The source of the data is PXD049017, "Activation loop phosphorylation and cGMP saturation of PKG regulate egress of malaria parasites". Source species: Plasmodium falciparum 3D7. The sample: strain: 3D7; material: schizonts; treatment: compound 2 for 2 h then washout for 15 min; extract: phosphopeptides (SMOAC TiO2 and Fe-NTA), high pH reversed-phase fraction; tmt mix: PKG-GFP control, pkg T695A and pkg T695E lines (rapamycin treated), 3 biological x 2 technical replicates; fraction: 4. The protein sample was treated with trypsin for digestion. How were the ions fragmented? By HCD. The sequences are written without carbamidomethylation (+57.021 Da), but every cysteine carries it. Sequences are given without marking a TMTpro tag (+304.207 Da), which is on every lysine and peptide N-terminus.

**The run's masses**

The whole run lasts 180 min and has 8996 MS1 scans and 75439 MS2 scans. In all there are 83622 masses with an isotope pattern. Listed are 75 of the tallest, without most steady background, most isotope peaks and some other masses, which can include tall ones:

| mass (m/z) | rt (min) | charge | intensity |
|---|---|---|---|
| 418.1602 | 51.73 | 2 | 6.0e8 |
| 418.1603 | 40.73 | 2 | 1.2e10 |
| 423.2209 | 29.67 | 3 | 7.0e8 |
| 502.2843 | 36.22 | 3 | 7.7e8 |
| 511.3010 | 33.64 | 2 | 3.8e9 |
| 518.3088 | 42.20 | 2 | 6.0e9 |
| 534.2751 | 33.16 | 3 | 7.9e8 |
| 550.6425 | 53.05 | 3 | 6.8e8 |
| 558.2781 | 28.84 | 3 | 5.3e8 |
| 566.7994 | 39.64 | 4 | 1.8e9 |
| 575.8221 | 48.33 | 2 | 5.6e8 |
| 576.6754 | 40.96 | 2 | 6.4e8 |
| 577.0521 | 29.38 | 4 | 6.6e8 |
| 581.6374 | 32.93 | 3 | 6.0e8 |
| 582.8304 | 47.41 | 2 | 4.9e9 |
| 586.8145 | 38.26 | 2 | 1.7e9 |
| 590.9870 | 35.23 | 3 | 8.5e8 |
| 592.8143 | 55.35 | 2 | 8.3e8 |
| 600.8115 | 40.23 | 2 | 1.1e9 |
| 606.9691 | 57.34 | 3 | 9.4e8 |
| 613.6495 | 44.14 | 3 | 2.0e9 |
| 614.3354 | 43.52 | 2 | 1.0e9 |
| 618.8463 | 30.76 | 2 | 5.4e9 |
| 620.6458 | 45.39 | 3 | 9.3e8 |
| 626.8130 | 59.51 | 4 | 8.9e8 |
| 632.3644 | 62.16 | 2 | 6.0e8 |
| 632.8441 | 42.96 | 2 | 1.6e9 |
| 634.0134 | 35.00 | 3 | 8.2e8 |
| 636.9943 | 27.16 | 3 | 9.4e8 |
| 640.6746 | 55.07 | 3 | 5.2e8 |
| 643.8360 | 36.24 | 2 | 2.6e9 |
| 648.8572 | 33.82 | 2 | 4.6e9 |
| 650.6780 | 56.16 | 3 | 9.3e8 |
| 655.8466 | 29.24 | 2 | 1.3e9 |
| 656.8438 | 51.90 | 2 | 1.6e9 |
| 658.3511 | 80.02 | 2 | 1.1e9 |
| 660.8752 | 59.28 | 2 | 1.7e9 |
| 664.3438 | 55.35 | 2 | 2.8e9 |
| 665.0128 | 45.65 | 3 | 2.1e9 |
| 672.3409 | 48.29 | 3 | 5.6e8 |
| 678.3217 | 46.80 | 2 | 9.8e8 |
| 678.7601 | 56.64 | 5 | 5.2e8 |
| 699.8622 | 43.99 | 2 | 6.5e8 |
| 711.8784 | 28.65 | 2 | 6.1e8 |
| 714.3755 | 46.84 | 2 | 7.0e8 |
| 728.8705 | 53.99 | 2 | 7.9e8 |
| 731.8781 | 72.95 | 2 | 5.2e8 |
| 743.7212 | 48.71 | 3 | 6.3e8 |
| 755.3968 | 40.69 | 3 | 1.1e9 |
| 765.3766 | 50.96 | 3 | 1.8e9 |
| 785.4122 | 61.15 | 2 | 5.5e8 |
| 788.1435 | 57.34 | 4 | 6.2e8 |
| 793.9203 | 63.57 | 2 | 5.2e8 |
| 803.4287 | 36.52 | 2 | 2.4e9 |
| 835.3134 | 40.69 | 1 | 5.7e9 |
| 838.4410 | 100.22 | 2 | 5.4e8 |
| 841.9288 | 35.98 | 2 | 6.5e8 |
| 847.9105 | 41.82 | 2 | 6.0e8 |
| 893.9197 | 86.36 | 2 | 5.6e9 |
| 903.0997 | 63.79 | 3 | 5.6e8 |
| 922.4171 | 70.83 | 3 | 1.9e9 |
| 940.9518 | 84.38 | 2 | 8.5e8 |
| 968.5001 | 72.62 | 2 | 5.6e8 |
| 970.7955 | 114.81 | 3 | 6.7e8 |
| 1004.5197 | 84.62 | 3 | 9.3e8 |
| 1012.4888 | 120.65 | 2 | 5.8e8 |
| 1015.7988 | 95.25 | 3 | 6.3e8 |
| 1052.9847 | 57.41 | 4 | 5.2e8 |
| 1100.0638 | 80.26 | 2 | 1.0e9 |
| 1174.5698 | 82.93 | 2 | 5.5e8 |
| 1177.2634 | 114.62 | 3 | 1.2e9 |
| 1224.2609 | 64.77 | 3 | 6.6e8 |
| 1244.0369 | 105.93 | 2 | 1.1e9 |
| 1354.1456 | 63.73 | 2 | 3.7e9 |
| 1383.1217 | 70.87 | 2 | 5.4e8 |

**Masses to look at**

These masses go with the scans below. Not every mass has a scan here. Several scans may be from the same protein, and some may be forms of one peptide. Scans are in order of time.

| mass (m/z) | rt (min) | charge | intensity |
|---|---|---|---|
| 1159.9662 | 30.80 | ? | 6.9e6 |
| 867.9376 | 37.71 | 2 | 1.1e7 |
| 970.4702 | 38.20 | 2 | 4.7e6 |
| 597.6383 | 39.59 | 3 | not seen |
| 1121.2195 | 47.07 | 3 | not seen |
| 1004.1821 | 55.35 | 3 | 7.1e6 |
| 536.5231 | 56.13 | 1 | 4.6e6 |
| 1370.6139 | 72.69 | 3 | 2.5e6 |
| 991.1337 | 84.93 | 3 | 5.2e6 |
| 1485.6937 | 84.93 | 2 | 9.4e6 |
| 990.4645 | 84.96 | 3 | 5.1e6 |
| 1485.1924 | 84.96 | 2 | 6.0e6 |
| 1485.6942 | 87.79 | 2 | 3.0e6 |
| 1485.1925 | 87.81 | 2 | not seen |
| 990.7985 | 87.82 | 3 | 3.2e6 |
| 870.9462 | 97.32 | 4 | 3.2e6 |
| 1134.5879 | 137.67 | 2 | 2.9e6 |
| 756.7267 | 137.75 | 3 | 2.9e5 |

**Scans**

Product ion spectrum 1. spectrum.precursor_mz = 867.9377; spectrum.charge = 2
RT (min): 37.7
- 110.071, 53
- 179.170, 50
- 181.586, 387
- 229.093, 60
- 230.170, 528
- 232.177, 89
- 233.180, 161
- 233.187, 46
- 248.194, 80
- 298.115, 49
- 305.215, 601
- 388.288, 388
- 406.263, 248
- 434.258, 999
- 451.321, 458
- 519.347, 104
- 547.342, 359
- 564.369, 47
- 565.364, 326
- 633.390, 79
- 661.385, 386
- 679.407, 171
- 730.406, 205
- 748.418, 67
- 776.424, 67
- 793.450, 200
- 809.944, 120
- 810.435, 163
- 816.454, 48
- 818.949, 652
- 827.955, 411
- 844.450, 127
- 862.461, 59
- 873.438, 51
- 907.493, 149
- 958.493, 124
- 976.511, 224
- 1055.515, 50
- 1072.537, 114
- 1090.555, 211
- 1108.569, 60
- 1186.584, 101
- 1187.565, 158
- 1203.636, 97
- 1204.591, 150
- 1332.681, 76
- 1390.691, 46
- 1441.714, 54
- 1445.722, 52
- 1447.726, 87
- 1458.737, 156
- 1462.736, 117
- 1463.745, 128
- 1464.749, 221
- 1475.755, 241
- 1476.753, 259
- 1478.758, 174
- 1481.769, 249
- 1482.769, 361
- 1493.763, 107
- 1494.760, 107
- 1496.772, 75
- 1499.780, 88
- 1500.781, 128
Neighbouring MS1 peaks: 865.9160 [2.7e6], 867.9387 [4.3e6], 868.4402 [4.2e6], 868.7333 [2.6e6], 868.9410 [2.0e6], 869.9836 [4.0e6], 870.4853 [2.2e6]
Best hit: ELNS(ph)NNNNK
Probability correct: 0.99
Other possibilities: nothing close
From: Ribosome maturation protein SBDS, putative (PF3D7_1410900, Q8ILY6)
Peak annotations:
229.093  internal NN
305.215  tag ion
406.263  a1
434.258  b1
451.321  y1
519.347  a2
547.342  b2
565.364  y2
633.390  a3
661.385  b3
679.407  y3
730.406  b4-H3PO4
776.424  y4-NH3
793.450  y4
818.949  parent-H3PO4++
844.450  b5-H3PO4
907.493  y5
958.493  b6-H3PO4
976.511  y6-H3PO4
1072.537  b7-H3PO4
1090.555  y7-H3PO4
1186.584  b8-H3PO4
1203.636  y8-H3PO4

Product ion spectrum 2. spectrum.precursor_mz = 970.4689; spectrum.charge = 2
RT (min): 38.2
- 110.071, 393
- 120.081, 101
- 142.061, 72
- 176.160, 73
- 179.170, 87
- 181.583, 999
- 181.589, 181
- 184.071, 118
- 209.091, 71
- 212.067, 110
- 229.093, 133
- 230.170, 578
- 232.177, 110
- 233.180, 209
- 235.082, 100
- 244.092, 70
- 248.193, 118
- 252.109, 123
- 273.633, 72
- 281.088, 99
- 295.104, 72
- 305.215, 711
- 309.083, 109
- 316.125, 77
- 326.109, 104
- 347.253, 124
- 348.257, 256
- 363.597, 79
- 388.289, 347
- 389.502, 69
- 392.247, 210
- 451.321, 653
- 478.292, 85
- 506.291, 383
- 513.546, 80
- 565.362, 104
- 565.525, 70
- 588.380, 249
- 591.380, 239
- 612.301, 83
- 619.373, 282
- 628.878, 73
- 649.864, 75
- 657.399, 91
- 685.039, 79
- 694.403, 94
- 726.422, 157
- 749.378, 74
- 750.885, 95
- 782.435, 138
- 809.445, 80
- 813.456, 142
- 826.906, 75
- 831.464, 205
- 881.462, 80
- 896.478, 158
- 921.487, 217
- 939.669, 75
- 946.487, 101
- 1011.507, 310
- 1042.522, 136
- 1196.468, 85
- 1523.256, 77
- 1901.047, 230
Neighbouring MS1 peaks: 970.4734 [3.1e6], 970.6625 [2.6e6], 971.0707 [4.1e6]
Best hit: none found

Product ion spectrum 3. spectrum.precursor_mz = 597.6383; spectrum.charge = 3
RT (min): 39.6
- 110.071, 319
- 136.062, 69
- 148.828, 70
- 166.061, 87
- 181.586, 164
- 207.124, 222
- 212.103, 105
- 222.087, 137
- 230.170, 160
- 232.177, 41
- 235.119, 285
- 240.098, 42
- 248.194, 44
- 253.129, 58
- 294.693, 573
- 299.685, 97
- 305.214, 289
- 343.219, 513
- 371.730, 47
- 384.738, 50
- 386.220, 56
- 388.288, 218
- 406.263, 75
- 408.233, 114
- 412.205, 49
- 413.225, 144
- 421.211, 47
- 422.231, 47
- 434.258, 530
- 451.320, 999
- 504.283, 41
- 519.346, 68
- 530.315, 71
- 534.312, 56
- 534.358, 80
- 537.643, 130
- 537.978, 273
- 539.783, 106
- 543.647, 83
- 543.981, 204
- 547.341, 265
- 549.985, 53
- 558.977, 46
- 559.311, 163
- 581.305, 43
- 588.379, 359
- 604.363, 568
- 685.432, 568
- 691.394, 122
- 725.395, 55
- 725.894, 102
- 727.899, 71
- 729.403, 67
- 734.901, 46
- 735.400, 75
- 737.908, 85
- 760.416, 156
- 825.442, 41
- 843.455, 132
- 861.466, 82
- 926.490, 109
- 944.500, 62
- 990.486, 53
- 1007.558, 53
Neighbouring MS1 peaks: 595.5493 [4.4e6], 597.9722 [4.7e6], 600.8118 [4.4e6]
Best hit: EIGSS(ph)TM(ox)PHK
Probability correct: 0.75
Other possibilities: EIGSST(ph)M(ox)PHK (confidence 0.20)
From: Adenylosuccinate lyase (PF3D7_0206700, Q7KWJ4)
Peak annotations (top candidate):
110.071  Imm-H
207.124  internal PH-CO
235.119  internal PH
294.693  y2++
305.214  tag ion
343.219  y3++
406.263  a1
434.258  b1
451.320  y1
519.346  a2
547.341  b2
588.379  y2
604.363  b3
685.432  y3
691.394  b4
760.416  b5-H3PO4
861.466  b6-H3PO4

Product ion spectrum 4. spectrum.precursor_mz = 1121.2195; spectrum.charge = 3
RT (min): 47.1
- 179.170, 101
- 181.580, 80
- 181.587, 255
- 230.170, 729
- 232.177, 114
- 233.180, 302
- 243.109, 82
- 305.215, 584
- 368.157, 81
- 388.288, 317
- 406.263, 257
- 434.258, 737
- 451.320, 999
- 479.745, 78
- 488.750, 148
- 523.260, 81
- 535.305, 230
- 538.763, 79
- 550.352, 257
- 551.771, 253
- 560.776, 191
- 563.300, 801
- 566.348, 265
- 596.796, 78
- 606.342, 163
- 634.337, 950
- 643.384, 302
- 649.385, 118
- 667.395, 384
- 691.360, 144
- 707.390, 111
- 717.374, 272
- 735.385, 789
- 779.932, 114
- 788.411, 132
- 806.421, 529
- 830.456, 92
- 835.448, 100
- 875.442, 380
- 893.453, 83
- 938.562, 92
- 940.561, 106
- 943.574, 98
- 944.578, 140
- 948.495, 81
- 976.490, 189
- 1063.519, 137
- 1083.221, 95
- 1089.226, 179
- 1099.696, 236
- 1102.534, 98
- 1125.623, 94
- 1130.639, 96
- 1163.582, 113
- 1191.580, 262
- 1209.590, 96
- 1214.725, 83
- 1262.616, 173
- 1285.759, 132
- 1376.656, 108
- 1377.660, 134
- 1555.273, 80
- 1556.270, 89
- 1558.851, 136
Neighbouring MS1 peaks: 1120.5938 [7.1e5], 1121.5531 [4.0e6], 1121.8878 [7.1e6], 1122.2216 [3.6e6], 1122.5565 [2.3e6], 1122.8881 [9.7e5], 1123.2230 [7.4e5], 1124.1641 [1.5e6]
Best hit: none found

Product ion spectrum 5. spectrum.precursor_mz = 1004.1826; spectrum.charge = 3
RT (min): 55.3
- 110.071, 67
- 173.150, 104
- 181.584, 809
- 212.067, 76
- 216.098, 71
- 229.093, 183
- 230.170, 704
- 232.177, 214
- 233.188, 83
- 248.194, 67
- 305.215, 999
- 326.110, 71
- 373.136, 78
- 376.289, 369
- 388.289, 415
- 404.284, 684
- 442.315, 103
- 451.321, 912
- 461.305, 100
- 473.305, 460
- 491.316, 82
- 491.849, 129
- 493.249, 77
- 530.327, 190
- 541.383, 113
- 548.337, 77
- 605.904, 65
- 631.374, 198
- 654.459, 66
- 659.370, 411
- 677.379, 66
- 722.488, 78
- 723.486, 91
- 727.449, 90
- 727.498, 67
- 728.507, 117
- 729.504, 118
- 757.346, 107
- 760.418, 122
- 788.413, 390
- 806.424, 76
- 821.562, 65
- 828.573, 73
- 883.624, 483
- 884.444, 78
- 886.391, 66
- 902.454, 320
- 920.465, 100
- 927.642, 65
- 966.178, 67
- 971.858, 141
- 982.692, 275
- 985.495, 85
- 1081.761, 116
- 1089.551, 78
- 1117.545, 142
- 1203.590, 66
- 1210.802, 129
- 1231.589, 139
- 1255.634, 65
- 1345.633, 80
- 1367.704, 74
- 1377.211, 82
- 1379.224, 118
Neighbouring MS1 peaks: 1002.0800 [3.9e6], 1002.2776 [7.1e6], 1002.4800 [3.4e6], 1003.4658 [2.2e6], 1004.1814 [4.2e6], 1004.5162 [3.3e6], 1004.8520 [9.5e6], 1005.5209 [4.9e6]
Best hit: VS(ph)GEENTNNNNNEEVVKK
Probability correct: 0.98
Other possibilities: nothing close
From: RNA helicase (PF3D7_1459000, Q8IKP1)
Peak annotations:
216.098  internal NT
229.093  internal NN
305.215  tag ion
373.136  internal EEN
376.289  a1
404.284  b1
442.315  y2++
451.321  y1
473.305  b2-H3PO4
491.849  y3++
530.327  b3-H3PO4
541.383  y4++
605.904  y5++
659.370  b4-H3PO4
727.449  y7++
757.346  b4
788.413  b5-H3PO4
883.624  y2
886.391  b5
902.454  b6-H3PO4
982.692  y3
1081.761  y4
1117.545  b8-H3PO4
1210.802  y5
1231.589  b9-H3PO4
1345.633  b10-H3PO4

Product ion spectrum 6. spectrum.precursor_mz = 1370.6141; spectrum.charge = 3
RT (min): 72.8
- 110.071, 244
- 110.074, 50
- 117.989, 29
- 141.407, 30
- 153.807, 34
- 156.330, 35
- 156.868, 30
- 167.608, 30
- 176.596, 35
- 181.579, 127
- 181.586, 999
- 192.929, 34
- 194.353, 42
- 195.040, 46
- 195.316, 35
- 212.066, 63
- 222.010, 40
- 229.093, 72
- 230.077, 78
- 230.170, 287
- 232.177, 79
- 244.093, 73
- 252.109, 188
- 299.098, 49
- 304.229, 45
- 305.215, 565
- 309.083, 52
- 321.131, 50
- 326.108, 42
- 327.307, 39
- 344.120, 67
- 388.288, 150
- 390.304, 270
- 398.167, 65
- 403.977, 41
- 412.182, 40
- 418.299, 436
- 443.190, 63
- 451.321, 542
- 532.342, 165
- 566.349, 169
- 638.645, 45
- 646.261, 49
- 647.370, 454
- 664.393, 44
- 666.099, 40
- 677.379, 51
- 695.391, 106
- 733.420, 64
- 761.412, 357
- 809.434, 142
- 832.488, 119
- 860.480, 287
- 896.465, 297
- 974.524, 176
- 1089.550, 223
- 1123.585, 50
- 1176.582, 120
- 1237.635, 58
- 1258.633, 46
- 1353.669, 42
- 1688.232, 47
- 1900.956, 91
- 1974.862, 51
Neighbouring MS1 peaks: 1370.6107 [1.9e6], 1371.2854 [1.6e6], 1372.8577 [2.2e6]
Best hit: INDNVNDSVSSSMNNNTHNS(ph)LDDNNISNEDK at M+1
Probability correct: 0.25
Other possibilities: INDNVNDSVS(ph)SSMNNNTHNSLDDNNISNEDK at M+1 (confidence 0.20); INDNVNDSVSS(ph)SMNNNTHNSLDDNNISNEDK at M+1 (confidence 0.20); INDNVNDSVSSS(ph)MNNNTHNSLDDNNISNEDK at M+1 (confidence 0.15)
From: Ribosome maturation protein SBDS, putative (PF3D7_1410900, Q8ILY6), if the peptide is right
Peak annotations (top candidate):
110.071  Imm-H
229.093  internal NN
230.077  internal ND
244.093  internal NE
252.109  internal HN
305.215  tag ion
344.120  internal NDN
390.304  a1
418.299  b1
443.190  internal NDNV
451.321  y1
532.342  b2
566.349  y2
647.370  b3
677.379  y3-H2O
695.391  y3
733.420  a4
761.412  b4
809.434  y4
832.488  a5
860.480  b5
896.465  y5
974.524  b6
1089.550  b7
1123.585  y7
1176.582  b8
1237.635  y8
1258.633  b9-NH3

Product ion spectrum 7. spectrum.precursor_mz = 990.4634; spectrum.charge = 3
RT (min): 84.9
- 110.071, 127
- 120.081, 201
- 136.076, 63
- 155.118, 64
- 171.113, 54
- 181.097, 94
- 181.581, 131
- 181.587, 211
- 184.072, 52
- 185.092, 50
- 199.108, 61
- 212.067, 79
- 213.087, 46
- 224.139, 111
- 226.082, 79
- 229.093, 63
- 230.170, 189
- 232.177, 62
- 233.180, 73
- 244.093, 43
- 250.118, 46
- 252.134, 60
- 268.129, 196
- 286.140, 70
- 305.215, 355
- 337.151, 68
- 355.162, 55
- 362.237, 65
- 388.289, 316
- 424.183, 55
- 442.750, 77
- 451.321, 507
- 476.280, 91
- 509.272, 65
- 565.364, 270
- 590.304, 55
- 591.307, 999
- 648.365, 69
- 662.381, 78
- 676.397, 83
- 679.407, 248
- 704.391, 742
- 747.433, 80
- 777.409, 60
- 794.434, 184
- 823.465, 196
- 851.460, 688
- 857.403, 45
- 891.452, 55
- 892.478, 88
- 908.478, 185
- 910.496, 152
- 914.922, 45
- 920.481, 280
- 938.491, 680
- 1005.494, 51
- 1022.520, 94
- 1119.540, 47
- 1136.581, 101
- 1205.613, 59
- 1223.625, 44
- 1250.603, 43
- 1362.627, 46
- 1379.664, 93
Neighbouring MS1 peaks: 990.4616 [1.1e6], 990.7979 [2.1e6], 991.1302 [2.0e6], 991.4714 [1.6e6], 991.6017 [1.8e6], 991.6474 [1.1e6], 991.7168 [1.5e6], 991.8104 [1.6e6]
Best hit: GNDLFSPTSSS(ph)IENNNNDNNK
Probability correct: 0.45
Other possibilities: GNDLFSPTSS(ph)SIENNNNDNNK (confidence 0.35); GNDLFSPTS(ph)SSIENNNNDNNK (confidence 0.10); GNDLFSPT(ph)SSSIENNNNDNNK (confidence 0.05)
From: RNA helicase (PF3D7_1459000, Q8IKP1)
Peak annotations (top candidate):
120.081  Imm-F
171.113  internal PT-CO
181.097  internal PT-H2O
185.092  internal SP
199.108  internal PT
226.082  internal EN-H2O
229.093  internal NN
244.093  internal EN
268.129  internal SPT-H2O
286.140  internal SPT
305.215  tag ion
362.237  b1
451.321  y1
476.280  b2
565.364  y2
591.307  b3
662.381  y3-NH3
676.397  a4
679.407  y3
704.391  b4
777.409  y4-NH3
794.434  y4
823.465  a5
851.460  b5
891.452  y5-NH3
908.478  y5
910.496  a6
920.481  b6-H2O
938.491  b6
1005.494  y6-NH3
1022.520  y6
1119.540  y7-NH3
1205.613  b9-H2O
1223.625  b9
1250.603  y8
1362.627  y9-NH3

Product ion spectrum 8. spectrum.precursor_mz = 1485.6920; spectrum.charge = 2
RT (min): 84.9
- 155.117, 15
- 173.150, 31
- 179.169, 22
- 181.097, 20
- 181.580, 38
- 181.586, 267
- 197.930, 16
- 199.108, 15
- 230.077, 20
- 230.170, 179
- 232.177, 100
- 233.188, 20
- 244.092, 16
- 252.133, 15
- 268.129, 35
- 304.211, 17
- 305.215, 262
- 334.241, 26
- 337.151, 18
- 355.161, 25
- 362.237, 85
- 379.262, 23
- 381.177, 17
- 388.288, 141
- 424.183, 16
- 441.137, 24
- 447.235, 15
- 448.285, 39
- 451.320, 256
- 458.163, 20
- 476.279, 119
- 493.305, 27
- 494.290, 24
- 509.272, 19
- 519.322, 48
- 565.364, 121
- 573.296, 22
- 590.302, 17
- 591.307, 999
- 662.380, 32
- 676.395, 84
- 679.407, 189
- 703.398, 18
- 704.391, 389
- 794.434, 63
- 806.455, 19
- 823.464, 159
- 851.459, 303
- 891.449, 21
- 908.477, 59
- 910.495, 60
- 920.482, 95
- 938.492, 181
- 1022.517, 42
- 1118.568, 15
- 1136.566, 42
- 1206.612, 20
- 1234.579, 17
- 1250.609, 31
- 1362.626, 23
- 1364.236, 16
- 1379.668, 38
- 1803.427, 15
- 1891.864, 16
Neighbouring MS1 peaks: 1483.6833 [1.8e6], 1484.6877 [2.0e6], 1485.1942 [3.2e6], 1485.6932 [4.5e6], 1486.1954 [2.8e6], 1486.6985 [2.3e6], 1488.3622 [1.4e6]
Best hit: GNDLFSPTSS(ph)SIENNNNDNNK at M+1
Probability correct: 0.25
Other possibilities: GNDLFSPT(ph)SSSIENNNNDNNK at M+1 (confidence 0.25); GNDLFSPTSSS(ph)IENNNNDNNK at M+1 (confidence 0.25); GNDLFSPTS(ph)SSIENNNNDNNK at M+1 (confidence 0.15)
From: RNA helicase (PF3D7_1459000, Q8IKP1)
Peak annotations (top candidate):
181.097  internal PT-H2O
199.108  internal PT
230.077  internal ND
244.092  internal EN
305.215  tag ion
334.241  a1
362.237  b1
448.285  a2
451.320  y1
458.163  internal NNND
476.279  b2
565.364  y2
573.296  b3-H2O
591.307  b3
662.380  y3-NH3
676.395  a4
679.407  y3
704.391  b4
794.434  y4
823.464  a5
851.459  b5
891.449  y5-NH3
908.477  y5
910.495  a6
920.482  b6-H2O
938.492  b6
1022.517  y6
1136.566  y7
1250.609  y8
1362.626  y9-NH3

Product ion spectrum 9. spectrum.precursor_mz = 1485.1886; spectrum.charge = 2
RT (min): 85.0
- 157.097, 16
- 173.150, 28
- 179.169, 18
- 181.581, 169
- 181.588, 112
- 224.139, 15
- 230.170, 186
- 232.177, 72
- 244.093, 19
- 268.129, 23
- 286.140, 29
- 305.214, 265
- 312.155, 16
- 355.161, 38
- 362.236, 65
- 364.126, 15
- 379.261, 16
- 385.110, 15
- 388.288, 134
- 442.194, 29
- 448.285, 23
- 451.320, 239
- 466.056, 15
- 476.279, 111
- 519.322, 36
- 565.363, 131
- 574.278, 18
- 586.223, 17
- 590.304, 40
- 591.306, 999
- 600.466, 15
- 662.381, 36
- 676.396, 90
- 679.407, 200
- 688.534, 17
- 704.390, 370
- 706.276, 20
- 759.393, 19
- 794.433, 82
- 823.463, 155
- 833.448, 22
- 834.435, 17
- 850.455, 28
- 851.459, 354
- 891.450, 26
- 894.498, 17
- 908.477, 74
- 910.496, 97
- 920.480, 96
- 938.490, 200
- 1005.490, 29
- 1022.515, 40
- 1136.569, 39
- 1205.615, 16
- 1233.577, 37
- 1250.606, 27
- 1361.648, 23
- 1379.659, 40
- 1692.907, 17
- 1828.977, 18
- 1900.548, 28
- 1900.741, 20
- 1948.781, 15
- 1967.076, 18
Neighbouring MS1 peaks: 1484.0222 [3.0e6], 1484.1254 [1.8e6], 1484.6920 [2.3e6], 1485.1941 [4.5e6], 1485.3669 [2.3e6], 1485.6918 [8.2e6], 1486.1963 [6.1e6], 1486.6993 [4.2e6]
Best hit: GNDLFSPTSSS(ph)IENNNNDNNK
Probability correct: 0.30
Other possibilities: GNDLFSPTS(ph)SSIENNNNDNNK (confidence 0.30); GNDLFSPTSS(ph)SIENNNNDNNK (confidence 0.25); GNDLFSPT(ph)SSSIENNNNDNNK (confidence 0.15)
From: RNA helicase (PF3D7_1459000, Q8IKP1)
Peak annotations (top candidate):
244.093  internal EN
268.129  internal SPT-H2O
286.140  internal SPT
305.214  tag ion
362.236  b1
448.285  a2
451.320  y1
476.279  b2
565.363  y2
574.278  b3-NH3
591.306  b3
662.381  y3-NH3
676.396  a4
679.407  y3
704.390  b4
794.433  y4
823.463  a5
833.448  b5-H2O
834.435  b5-NH3
851.459  b5
891.450  y5-NH3
908.477  y5
910.496  a6
920.480  b6-H2O
938.490  b6
1005.490  y6-NH3
1022.515  y6
1205.615  b9-H2O
1233.577  y8-NH3
1250.606  y8
1361.648  y9-H2O
1379.659  y9

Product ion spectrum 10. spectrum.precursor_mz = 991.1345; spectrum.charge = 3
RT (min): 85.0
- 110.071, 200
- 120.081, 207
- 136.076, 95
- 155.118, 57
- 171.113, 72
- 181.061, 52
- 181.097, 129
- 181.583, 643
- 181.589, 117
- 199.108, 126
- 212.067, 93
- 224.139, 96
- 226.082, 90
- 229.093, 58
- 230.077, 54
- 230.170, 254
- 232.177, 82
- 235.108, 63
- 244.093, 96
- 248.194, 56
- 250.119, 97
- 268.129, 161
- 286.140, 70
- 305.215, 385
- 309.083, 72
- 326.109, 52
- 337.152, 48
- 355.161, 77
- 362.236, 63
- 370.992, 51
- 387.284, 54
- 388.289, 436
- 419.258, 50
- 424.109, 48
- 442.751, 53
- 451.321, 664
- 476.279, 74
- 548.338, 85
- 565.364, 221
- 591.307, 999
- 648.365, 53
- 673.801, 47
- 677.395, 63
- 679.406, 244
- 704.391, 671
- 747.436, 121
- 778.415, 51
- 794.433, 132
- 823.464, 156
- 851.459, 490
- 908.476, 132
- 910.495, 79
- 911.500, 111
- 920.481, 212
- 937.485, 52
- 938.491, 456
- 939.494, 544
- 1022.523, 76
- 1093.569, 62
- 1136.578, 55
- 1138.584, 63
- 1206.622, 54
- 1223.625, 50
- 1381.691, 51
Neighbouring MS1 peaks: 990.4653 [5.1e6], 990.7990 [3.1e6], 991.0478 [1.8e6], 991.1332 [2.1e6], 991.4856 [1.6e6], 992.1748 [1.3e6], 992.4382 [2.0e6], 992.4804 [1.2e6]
Best hit: GNDLFSPTSSS(ph)IENNNNDNNK at M+2
Probability correct: 0.45
Other possibilities: GNDLFSPTSS(ph)SIENNNNDNNK at M+2 (confidence 0.40); GNDLFSPTS(ph)SSIENNNNDNNK at M+2 (confidence 0.05)
From: RNA helicase (PF3D7_1459000, Q8IKP1)
Peak annotations (top candidate):
120.081  Imm-F
171.113  internal PT-CO
181.097  internal PT-H2O
199.108  internal PT
226.082  internal EN-H2O
229.093  internal NN
230.077  internal ND
235.108  internal FS
244.093  internal EN
268.129  internal SPT-H2O
286.140  internal SPT
305.215  tag ion
362.236  b1
451.321  y1
476.279  b2
548.338  y2-NH3
565.364  y2
591.307  b3
679.406  y3
704.391  b4
794.433  y4
823.464  a5
851.459  b5
908.476  y5
910.495  a6
911.500  a6 isotope
920.481  b6-H2O
938.491  b6
939.494  b6 isotope
1022.523  y6
1223.625  b9

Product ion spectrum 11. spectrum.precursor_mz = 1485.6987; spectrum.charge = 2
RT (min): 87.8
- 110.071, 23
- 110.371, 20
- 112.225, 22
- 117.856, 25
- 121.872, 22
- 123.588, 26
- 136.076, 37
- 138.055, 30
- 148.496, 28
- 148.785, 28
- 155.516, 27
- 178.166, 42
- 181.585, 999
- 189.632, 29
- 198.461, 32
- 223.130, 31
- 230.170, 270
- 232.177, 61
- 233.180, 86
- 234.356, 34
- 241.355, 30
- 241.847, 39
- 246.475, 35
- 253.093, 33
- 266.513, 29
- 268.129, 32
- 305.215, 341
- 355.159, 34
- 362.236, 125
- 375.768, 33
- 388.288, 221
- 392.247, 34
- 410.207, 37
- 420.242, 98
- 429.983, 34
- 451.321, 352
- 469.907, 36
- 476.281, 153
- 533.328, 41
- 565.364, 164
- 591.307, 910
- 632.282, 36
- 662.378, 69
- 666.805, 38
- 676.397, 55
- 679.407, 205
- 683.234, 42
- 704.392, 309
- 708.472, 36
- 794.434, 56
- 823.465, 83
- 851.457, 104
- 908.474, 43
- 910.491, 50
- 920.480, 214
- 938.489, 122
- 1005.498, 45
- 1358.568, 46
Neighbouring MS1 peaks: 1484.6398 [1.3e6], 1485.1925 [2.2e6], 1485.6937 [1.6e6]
Best hit: GNDLFSPTSSS(ph)IENNNNDNNK at M+1
Probability correct: 0.30
Other possibilities: GNDLFSPTSS(ph)SIENNNNDNNK at M+1 (confidence 0.30); GNDLFSPTS(ph)SSIENNNNDNNK at M+1 (confidence 0.20); GNDLFSPT(ph)SSSIENNNNDNNK at M+1 (confidence 0.10)
From: RNA helicase (PF3D7_1459000, Q8IKP1)
Peak annotations (top candidate):
305.215  tag ion
362.236  b1
451.321  y1
476.281  b2
565.364  y2
591.307  b3
662.378  y3-NH3
676.397  a4
679.407  y3
704.392  b4
794.434  y4
823.465  a5
851.457  b5
908.474  y5
910.491  a6
920.480  b6-H2O
938.489  b6
1005.498  y6-NH3

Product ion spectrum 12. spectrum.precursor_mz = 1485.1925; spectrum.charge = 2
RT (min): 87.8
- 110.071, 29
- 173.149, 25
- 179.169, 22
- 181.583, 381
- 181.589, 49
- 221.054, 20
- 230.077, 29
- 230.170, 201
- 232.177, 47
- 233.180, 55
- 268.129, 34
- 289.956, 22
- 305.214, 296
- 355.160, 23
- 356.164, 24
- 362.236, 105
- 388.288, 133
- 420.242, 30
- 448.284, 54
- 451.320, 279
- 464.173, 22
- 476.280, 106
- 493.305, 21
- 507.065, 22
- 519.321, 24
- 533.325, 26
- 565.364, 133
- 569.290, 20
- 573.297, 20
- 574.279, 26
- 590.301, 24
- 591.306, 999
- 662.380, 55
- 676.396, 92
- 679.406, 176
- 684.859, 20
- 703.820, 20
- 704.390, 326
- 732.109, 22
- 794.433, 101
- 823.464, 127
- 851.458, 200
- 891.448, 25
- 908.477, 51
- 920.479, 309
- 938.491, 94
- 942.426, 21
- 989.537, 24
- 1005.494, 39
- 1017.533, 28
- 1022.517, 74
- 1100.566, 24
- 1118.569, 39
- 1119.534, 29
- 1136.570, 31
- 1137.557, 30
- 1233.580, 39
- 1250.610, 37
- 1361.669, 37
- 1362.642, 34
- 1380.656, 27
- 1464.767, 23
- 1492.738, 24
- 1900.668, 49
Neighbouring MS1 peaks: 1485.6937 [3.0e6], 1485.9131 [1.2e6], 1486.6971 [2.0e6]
Best hit: GNDLFSPT(ph)SSSIENNNNDNNK
Probability correct: 0.35
Other possibilities: GNDLFSPTSSS(ph)IENNNNDNNK (confidence 0.20); GNDLFSPTS(ph)SSIENNNNDNNK (confidence 0.15); GNDLFSPTSS(ph)SIENNNNDNNK (confidence 0.15)
From: RNA helicase (PF3D7_1459000, Q8IKP1)
Peak annotations (top candidate):
230.077  internal ND
305.214  tag ion
362.236  b1
448.284  a2
451.320  y1
476.280  b2
565.364  y2
573.297  b3-H2O
574.279  b3-NH3
591.306  b3
662.380  y3-NH3
676.396  a4
679.406  y3
704.390  b4
794.433  y4
823.464  a5
851.458  b5
891.448  y5-NH3
908.477  y5
920.479  b6-H2O
938.491  b6
1005.494  y6-NH3
1017.533  b7-H2O
1022.517  y6
1119.534  y7-NH3
1136.570  y7
1233.580  y8-NH3
1250.610  y8
1492.738  y10

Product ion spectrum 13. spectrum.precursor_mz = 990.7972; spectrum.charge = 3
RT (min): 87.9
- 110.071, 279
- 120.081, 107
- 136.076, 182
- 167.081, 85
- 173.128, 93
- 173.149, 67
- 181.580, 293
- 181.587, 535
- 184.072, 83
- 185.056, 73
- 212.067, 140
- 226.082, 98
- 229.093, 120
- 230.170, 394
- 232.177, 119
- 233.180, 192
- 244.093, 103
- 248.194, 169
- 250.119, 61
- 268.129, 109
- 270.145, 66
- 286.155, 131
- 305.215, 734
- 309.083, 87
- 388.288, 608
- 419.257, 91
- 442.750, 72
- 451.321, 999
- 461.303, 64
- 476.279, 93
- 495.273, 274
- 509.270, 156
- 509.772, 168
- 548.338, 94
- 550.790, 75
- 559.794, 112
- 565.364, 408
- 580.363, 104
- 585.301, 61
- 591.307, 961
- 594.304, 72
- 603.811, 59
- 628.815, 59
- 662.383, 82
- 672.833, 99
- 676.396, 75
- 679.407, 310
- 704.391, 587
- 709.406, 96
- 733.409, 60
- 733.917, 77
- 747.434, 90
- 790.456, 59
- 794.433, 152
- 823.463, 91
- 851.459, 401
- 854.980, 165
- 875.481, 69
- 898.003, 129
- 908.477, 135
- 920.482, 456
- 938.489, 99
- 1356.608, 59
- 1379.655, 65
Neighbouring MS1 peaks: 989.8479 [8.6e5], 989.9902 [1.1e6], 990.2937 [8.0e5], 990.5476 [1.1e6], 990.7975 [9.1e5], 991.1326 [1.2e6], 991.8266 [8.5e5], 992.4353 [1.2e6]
Best hit: GNDLFS(ph)PTSSSIENNNNDNNK at M+1
Probability correct: 0.90
Other possibilities: nothing close
From: RNA helicase (PF3D7_1459000, Q8IKP1)
Peak annotations:
120.081  Imm-F
305.215  tag ion
451.321  y1
476.279  b2
548.338  y2-NH3
565.364  y2
591.307  b3
662.383  y3-NH3
676.396  a4
679.407  y3
704.391  b4
794.433  y4
823.463  a5
851.459  b5
908.477  y5
920.482  b6-H3PO4
1379.655  y9

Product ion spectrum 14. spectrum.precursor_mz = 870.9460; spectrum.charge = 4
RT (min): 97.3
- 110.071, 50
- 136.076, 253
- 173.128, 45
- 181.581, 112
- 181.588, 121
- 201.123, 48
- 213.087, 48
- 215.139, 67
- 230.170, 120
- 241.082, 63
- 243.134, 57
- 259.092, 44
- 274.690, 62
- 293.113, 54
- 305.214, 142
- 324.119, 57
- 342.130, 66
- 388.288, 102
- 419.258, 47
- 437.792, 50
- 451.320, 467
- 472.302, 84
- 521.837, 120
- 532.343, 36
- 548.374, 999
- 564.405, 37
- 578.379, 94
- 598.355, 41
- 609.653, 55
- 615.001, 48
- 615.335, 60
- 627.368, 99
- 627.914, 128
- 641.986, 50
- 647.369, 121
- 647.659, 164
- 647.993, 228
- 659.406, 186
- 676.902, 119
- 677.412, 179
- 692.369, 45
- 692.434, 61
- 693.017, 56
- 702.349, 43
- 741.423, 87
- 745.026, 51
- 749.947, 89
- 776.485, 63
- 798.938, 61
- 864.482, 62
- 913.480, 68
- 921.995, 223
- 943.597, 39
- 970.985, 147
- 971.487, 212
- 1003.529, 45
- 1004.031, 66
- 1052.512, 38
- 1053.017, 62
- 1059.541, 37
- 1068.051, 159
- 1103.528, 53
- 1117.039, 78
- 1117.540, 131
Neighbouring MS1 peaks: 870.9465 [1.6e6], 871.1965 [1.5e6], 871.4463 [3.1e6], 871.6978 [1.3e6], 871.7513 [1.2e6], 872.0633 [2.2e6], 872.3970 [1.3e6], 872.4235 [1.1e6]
Best hit: KHS(ph)VLVEDNDDYEIEETVEPK
Probability correct: 0.99
Other possibilities: nothing close
From: RNA helicase (PF3D7_1459000, Q8IKP1)
Peak annotations:
110.071  Imm-H
136.076  Imm-Y
173.128  internal TV-CO
201.123  internal TV
215.139  internal EI-CO
241.082  internal EE-H2O
243.134  internal EI
259.092  internal EE
274.690  y2++
293.113  internal YE
305.214  tag ion
437.792  b2++
451.320  y1
472.302  b3-H3PO4++
521.837  b4-H3PO4++
548.374  y2
578.379  b5-H3PO4++
627.368  b5++
627.914  b6-H3PO4++
647.659  b11+++
647.993  b11+++ isotope
659.406  y3-H2O
676.902  b6++
677.412  y3
692.434  b7-H3PO4++
741.423  b7++
745.026  b13+++
749.947  b8-H3PO4++
776.485  y4
798.938  b8++
864.482  b10-H3PO4++
913.480  b10++
921.995  b11-H3PO4++
943.597  b3-H3PO4
970.985  b11++
971.487  b11++ isotope
1003.529  b12-H3PO4++
1004.031  b12-H3PO4++ isotope
1052.512  b12++
1053.017  b12++ isotope
1068.051  b13-H3PO4++
1117.039  b13++
1117.540  b13++ isotope

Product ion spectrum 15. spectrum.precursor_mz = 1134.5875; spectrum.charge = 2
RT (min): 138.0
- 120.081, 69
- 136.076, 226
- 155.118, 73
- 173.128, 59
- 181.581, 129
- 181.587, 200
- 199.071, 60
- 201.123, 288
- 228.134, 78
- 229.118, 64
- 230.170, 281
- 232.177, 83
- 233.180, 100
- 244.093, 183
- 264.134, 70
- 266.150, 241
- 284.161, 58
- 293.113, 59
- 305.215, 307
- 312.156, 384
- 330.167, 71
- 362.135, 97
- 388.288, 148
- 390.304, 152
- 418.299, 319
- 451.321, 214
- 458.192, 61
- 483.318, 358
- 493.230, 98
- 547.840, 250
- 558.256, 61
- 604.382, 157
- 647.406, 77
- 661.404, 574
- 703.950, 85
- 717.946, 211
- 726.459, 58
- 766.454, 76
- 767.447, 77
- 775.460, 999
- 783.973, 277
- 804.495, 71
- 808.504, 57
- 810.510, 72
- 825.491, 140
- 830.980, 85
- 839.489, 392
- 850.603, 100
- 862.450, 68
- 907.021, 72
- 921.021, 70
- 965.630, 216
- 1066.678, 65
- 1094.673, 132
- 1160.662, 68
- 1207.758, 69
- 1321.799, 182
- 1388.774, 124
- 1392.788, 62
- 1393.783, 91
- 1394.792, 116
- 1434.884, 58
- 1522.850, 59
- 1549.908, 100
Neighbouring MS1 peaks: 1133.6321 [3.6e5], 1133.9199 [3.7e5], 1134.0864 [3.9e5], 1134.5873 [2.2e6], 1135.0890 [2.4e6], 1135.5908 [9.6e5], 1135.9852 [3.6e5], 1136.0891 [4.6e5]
Best hit: LKDELNLDQYES(ph)I
Probability correct: 0.99
Other possibilities: nothing close
From: Uncharacterized protein (PF3D7_0910300, Q8I349)
Peak annotations:
136.076  Imm-Y
201.123  y2-H3PO4
228.134  internal LN
229.118  internal LD
244.093  internal DQ
293.113  internal YE
305.215  tag ion
330.167  y3-H3PO4
390.304  a1
418.299  b1
493.230  y4-H3PO4
661.404  b6++
717.946  b7++
766.454  b8-H2O++
775.460  b8++
830.980  b9-NH3++
839.489  b9++
850.603  b2
921.021  b10++
965.630  b3
1066.678  a4
1094.673  b4
1207.758  b5
1321.799  b6
1434.884  b7
1549.908  b8

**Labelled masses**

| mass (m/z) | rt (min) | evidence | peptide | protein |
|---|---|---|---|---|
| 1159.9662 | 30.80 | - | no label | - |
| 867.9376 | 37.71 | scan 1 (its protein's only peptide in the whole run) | ELNS(ph)NNNNK | Ribosome maturation protein SBDS, putative (Q8ILY6) (rests on one peptide) |
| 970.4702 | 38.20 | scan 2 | no label | - |
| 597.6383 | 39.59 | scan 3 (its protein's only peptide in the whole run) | EIGSS(ph)TM(ox)PHK (site uncertain) | Adenylosuccinate lyase (Q7KWJ4) (rests on one peptide) |
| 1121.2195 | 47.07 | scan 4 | no label | - |
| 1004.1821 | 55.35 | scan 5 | VS(ph)GEENTNNNNNEEVVKK | RNA helicase (Q8IKP1) |
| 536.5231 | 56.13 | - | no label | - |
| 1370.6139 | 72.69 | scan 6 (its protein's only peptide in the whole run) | INDNVNDSVSSSMNNNTHNS(ph)LDDNNISNEDK at M+1 (only a guess) | Ribosome maturation protein SBDS, putative (Q8ILY6), if the peptide is right (rests on one peptide) |
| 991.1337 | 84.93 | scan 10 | GNDLFSPTSSS(ph)IENNNNDNNK at M+2 (site uncertain) | RNA helicase (Q8IKP1) |
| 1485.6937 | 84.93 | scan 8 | GNDLFSPTSS(ph)SIENNNNDNNK at M+1 (site uncertain) | RNA helicase (Q8IKP1) |
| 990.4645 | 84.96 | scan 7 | GNDLFSPTSSS(ph)IENNNNDNNK (site uncertain) | RNA helicase (Q8IKP1) |
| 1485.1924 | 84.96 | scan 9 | GNDLFSPTSSS(ph)IENNNNDNNK (site uncertain) | RNA helicase (Q8IKP1) |
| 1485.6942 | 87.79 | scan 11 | GNDLFSPTSSS(ph)IENNNNDNNK at M+1 (site uncertain) | RNA helicase (Q8IKP1) |
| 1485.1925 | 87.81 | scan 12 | GNDLFSPT(ph)SSSIENNNNDNNK (site uncertain) | RNA helicase (Q8IKP1) |
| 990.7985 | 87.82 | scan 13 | GNDLFS(ph)PTSSSIENNNNDNNK at M+1 | RNA helicase (Q8IKP1) |
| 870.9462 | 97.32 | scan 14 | KHS(ph)VLVEDNDDYEIEETVEPK | RNA helicase (Q8IKP1) |
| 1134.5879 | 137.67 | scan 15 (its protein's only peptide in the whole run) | LKDELNLDQYES(ph)I | Uncharacterized protein (Q8I349) (rests on one peptide) |
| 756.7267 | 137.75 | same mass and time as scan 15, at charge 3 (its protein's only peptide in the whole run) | LKDELNLDQYES(ph)I | Uncharacterized protein (Q8I349) (rests on one peptide) |

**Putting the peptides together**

- Scans 5, 7, 8, 9, 10, 11, 12, 13 and 14: 3 peptides of RNA helicase (PF3D7_1459000, Q8IKP1). These scans cover residues 230-268 and 293-313 of its 741 residues.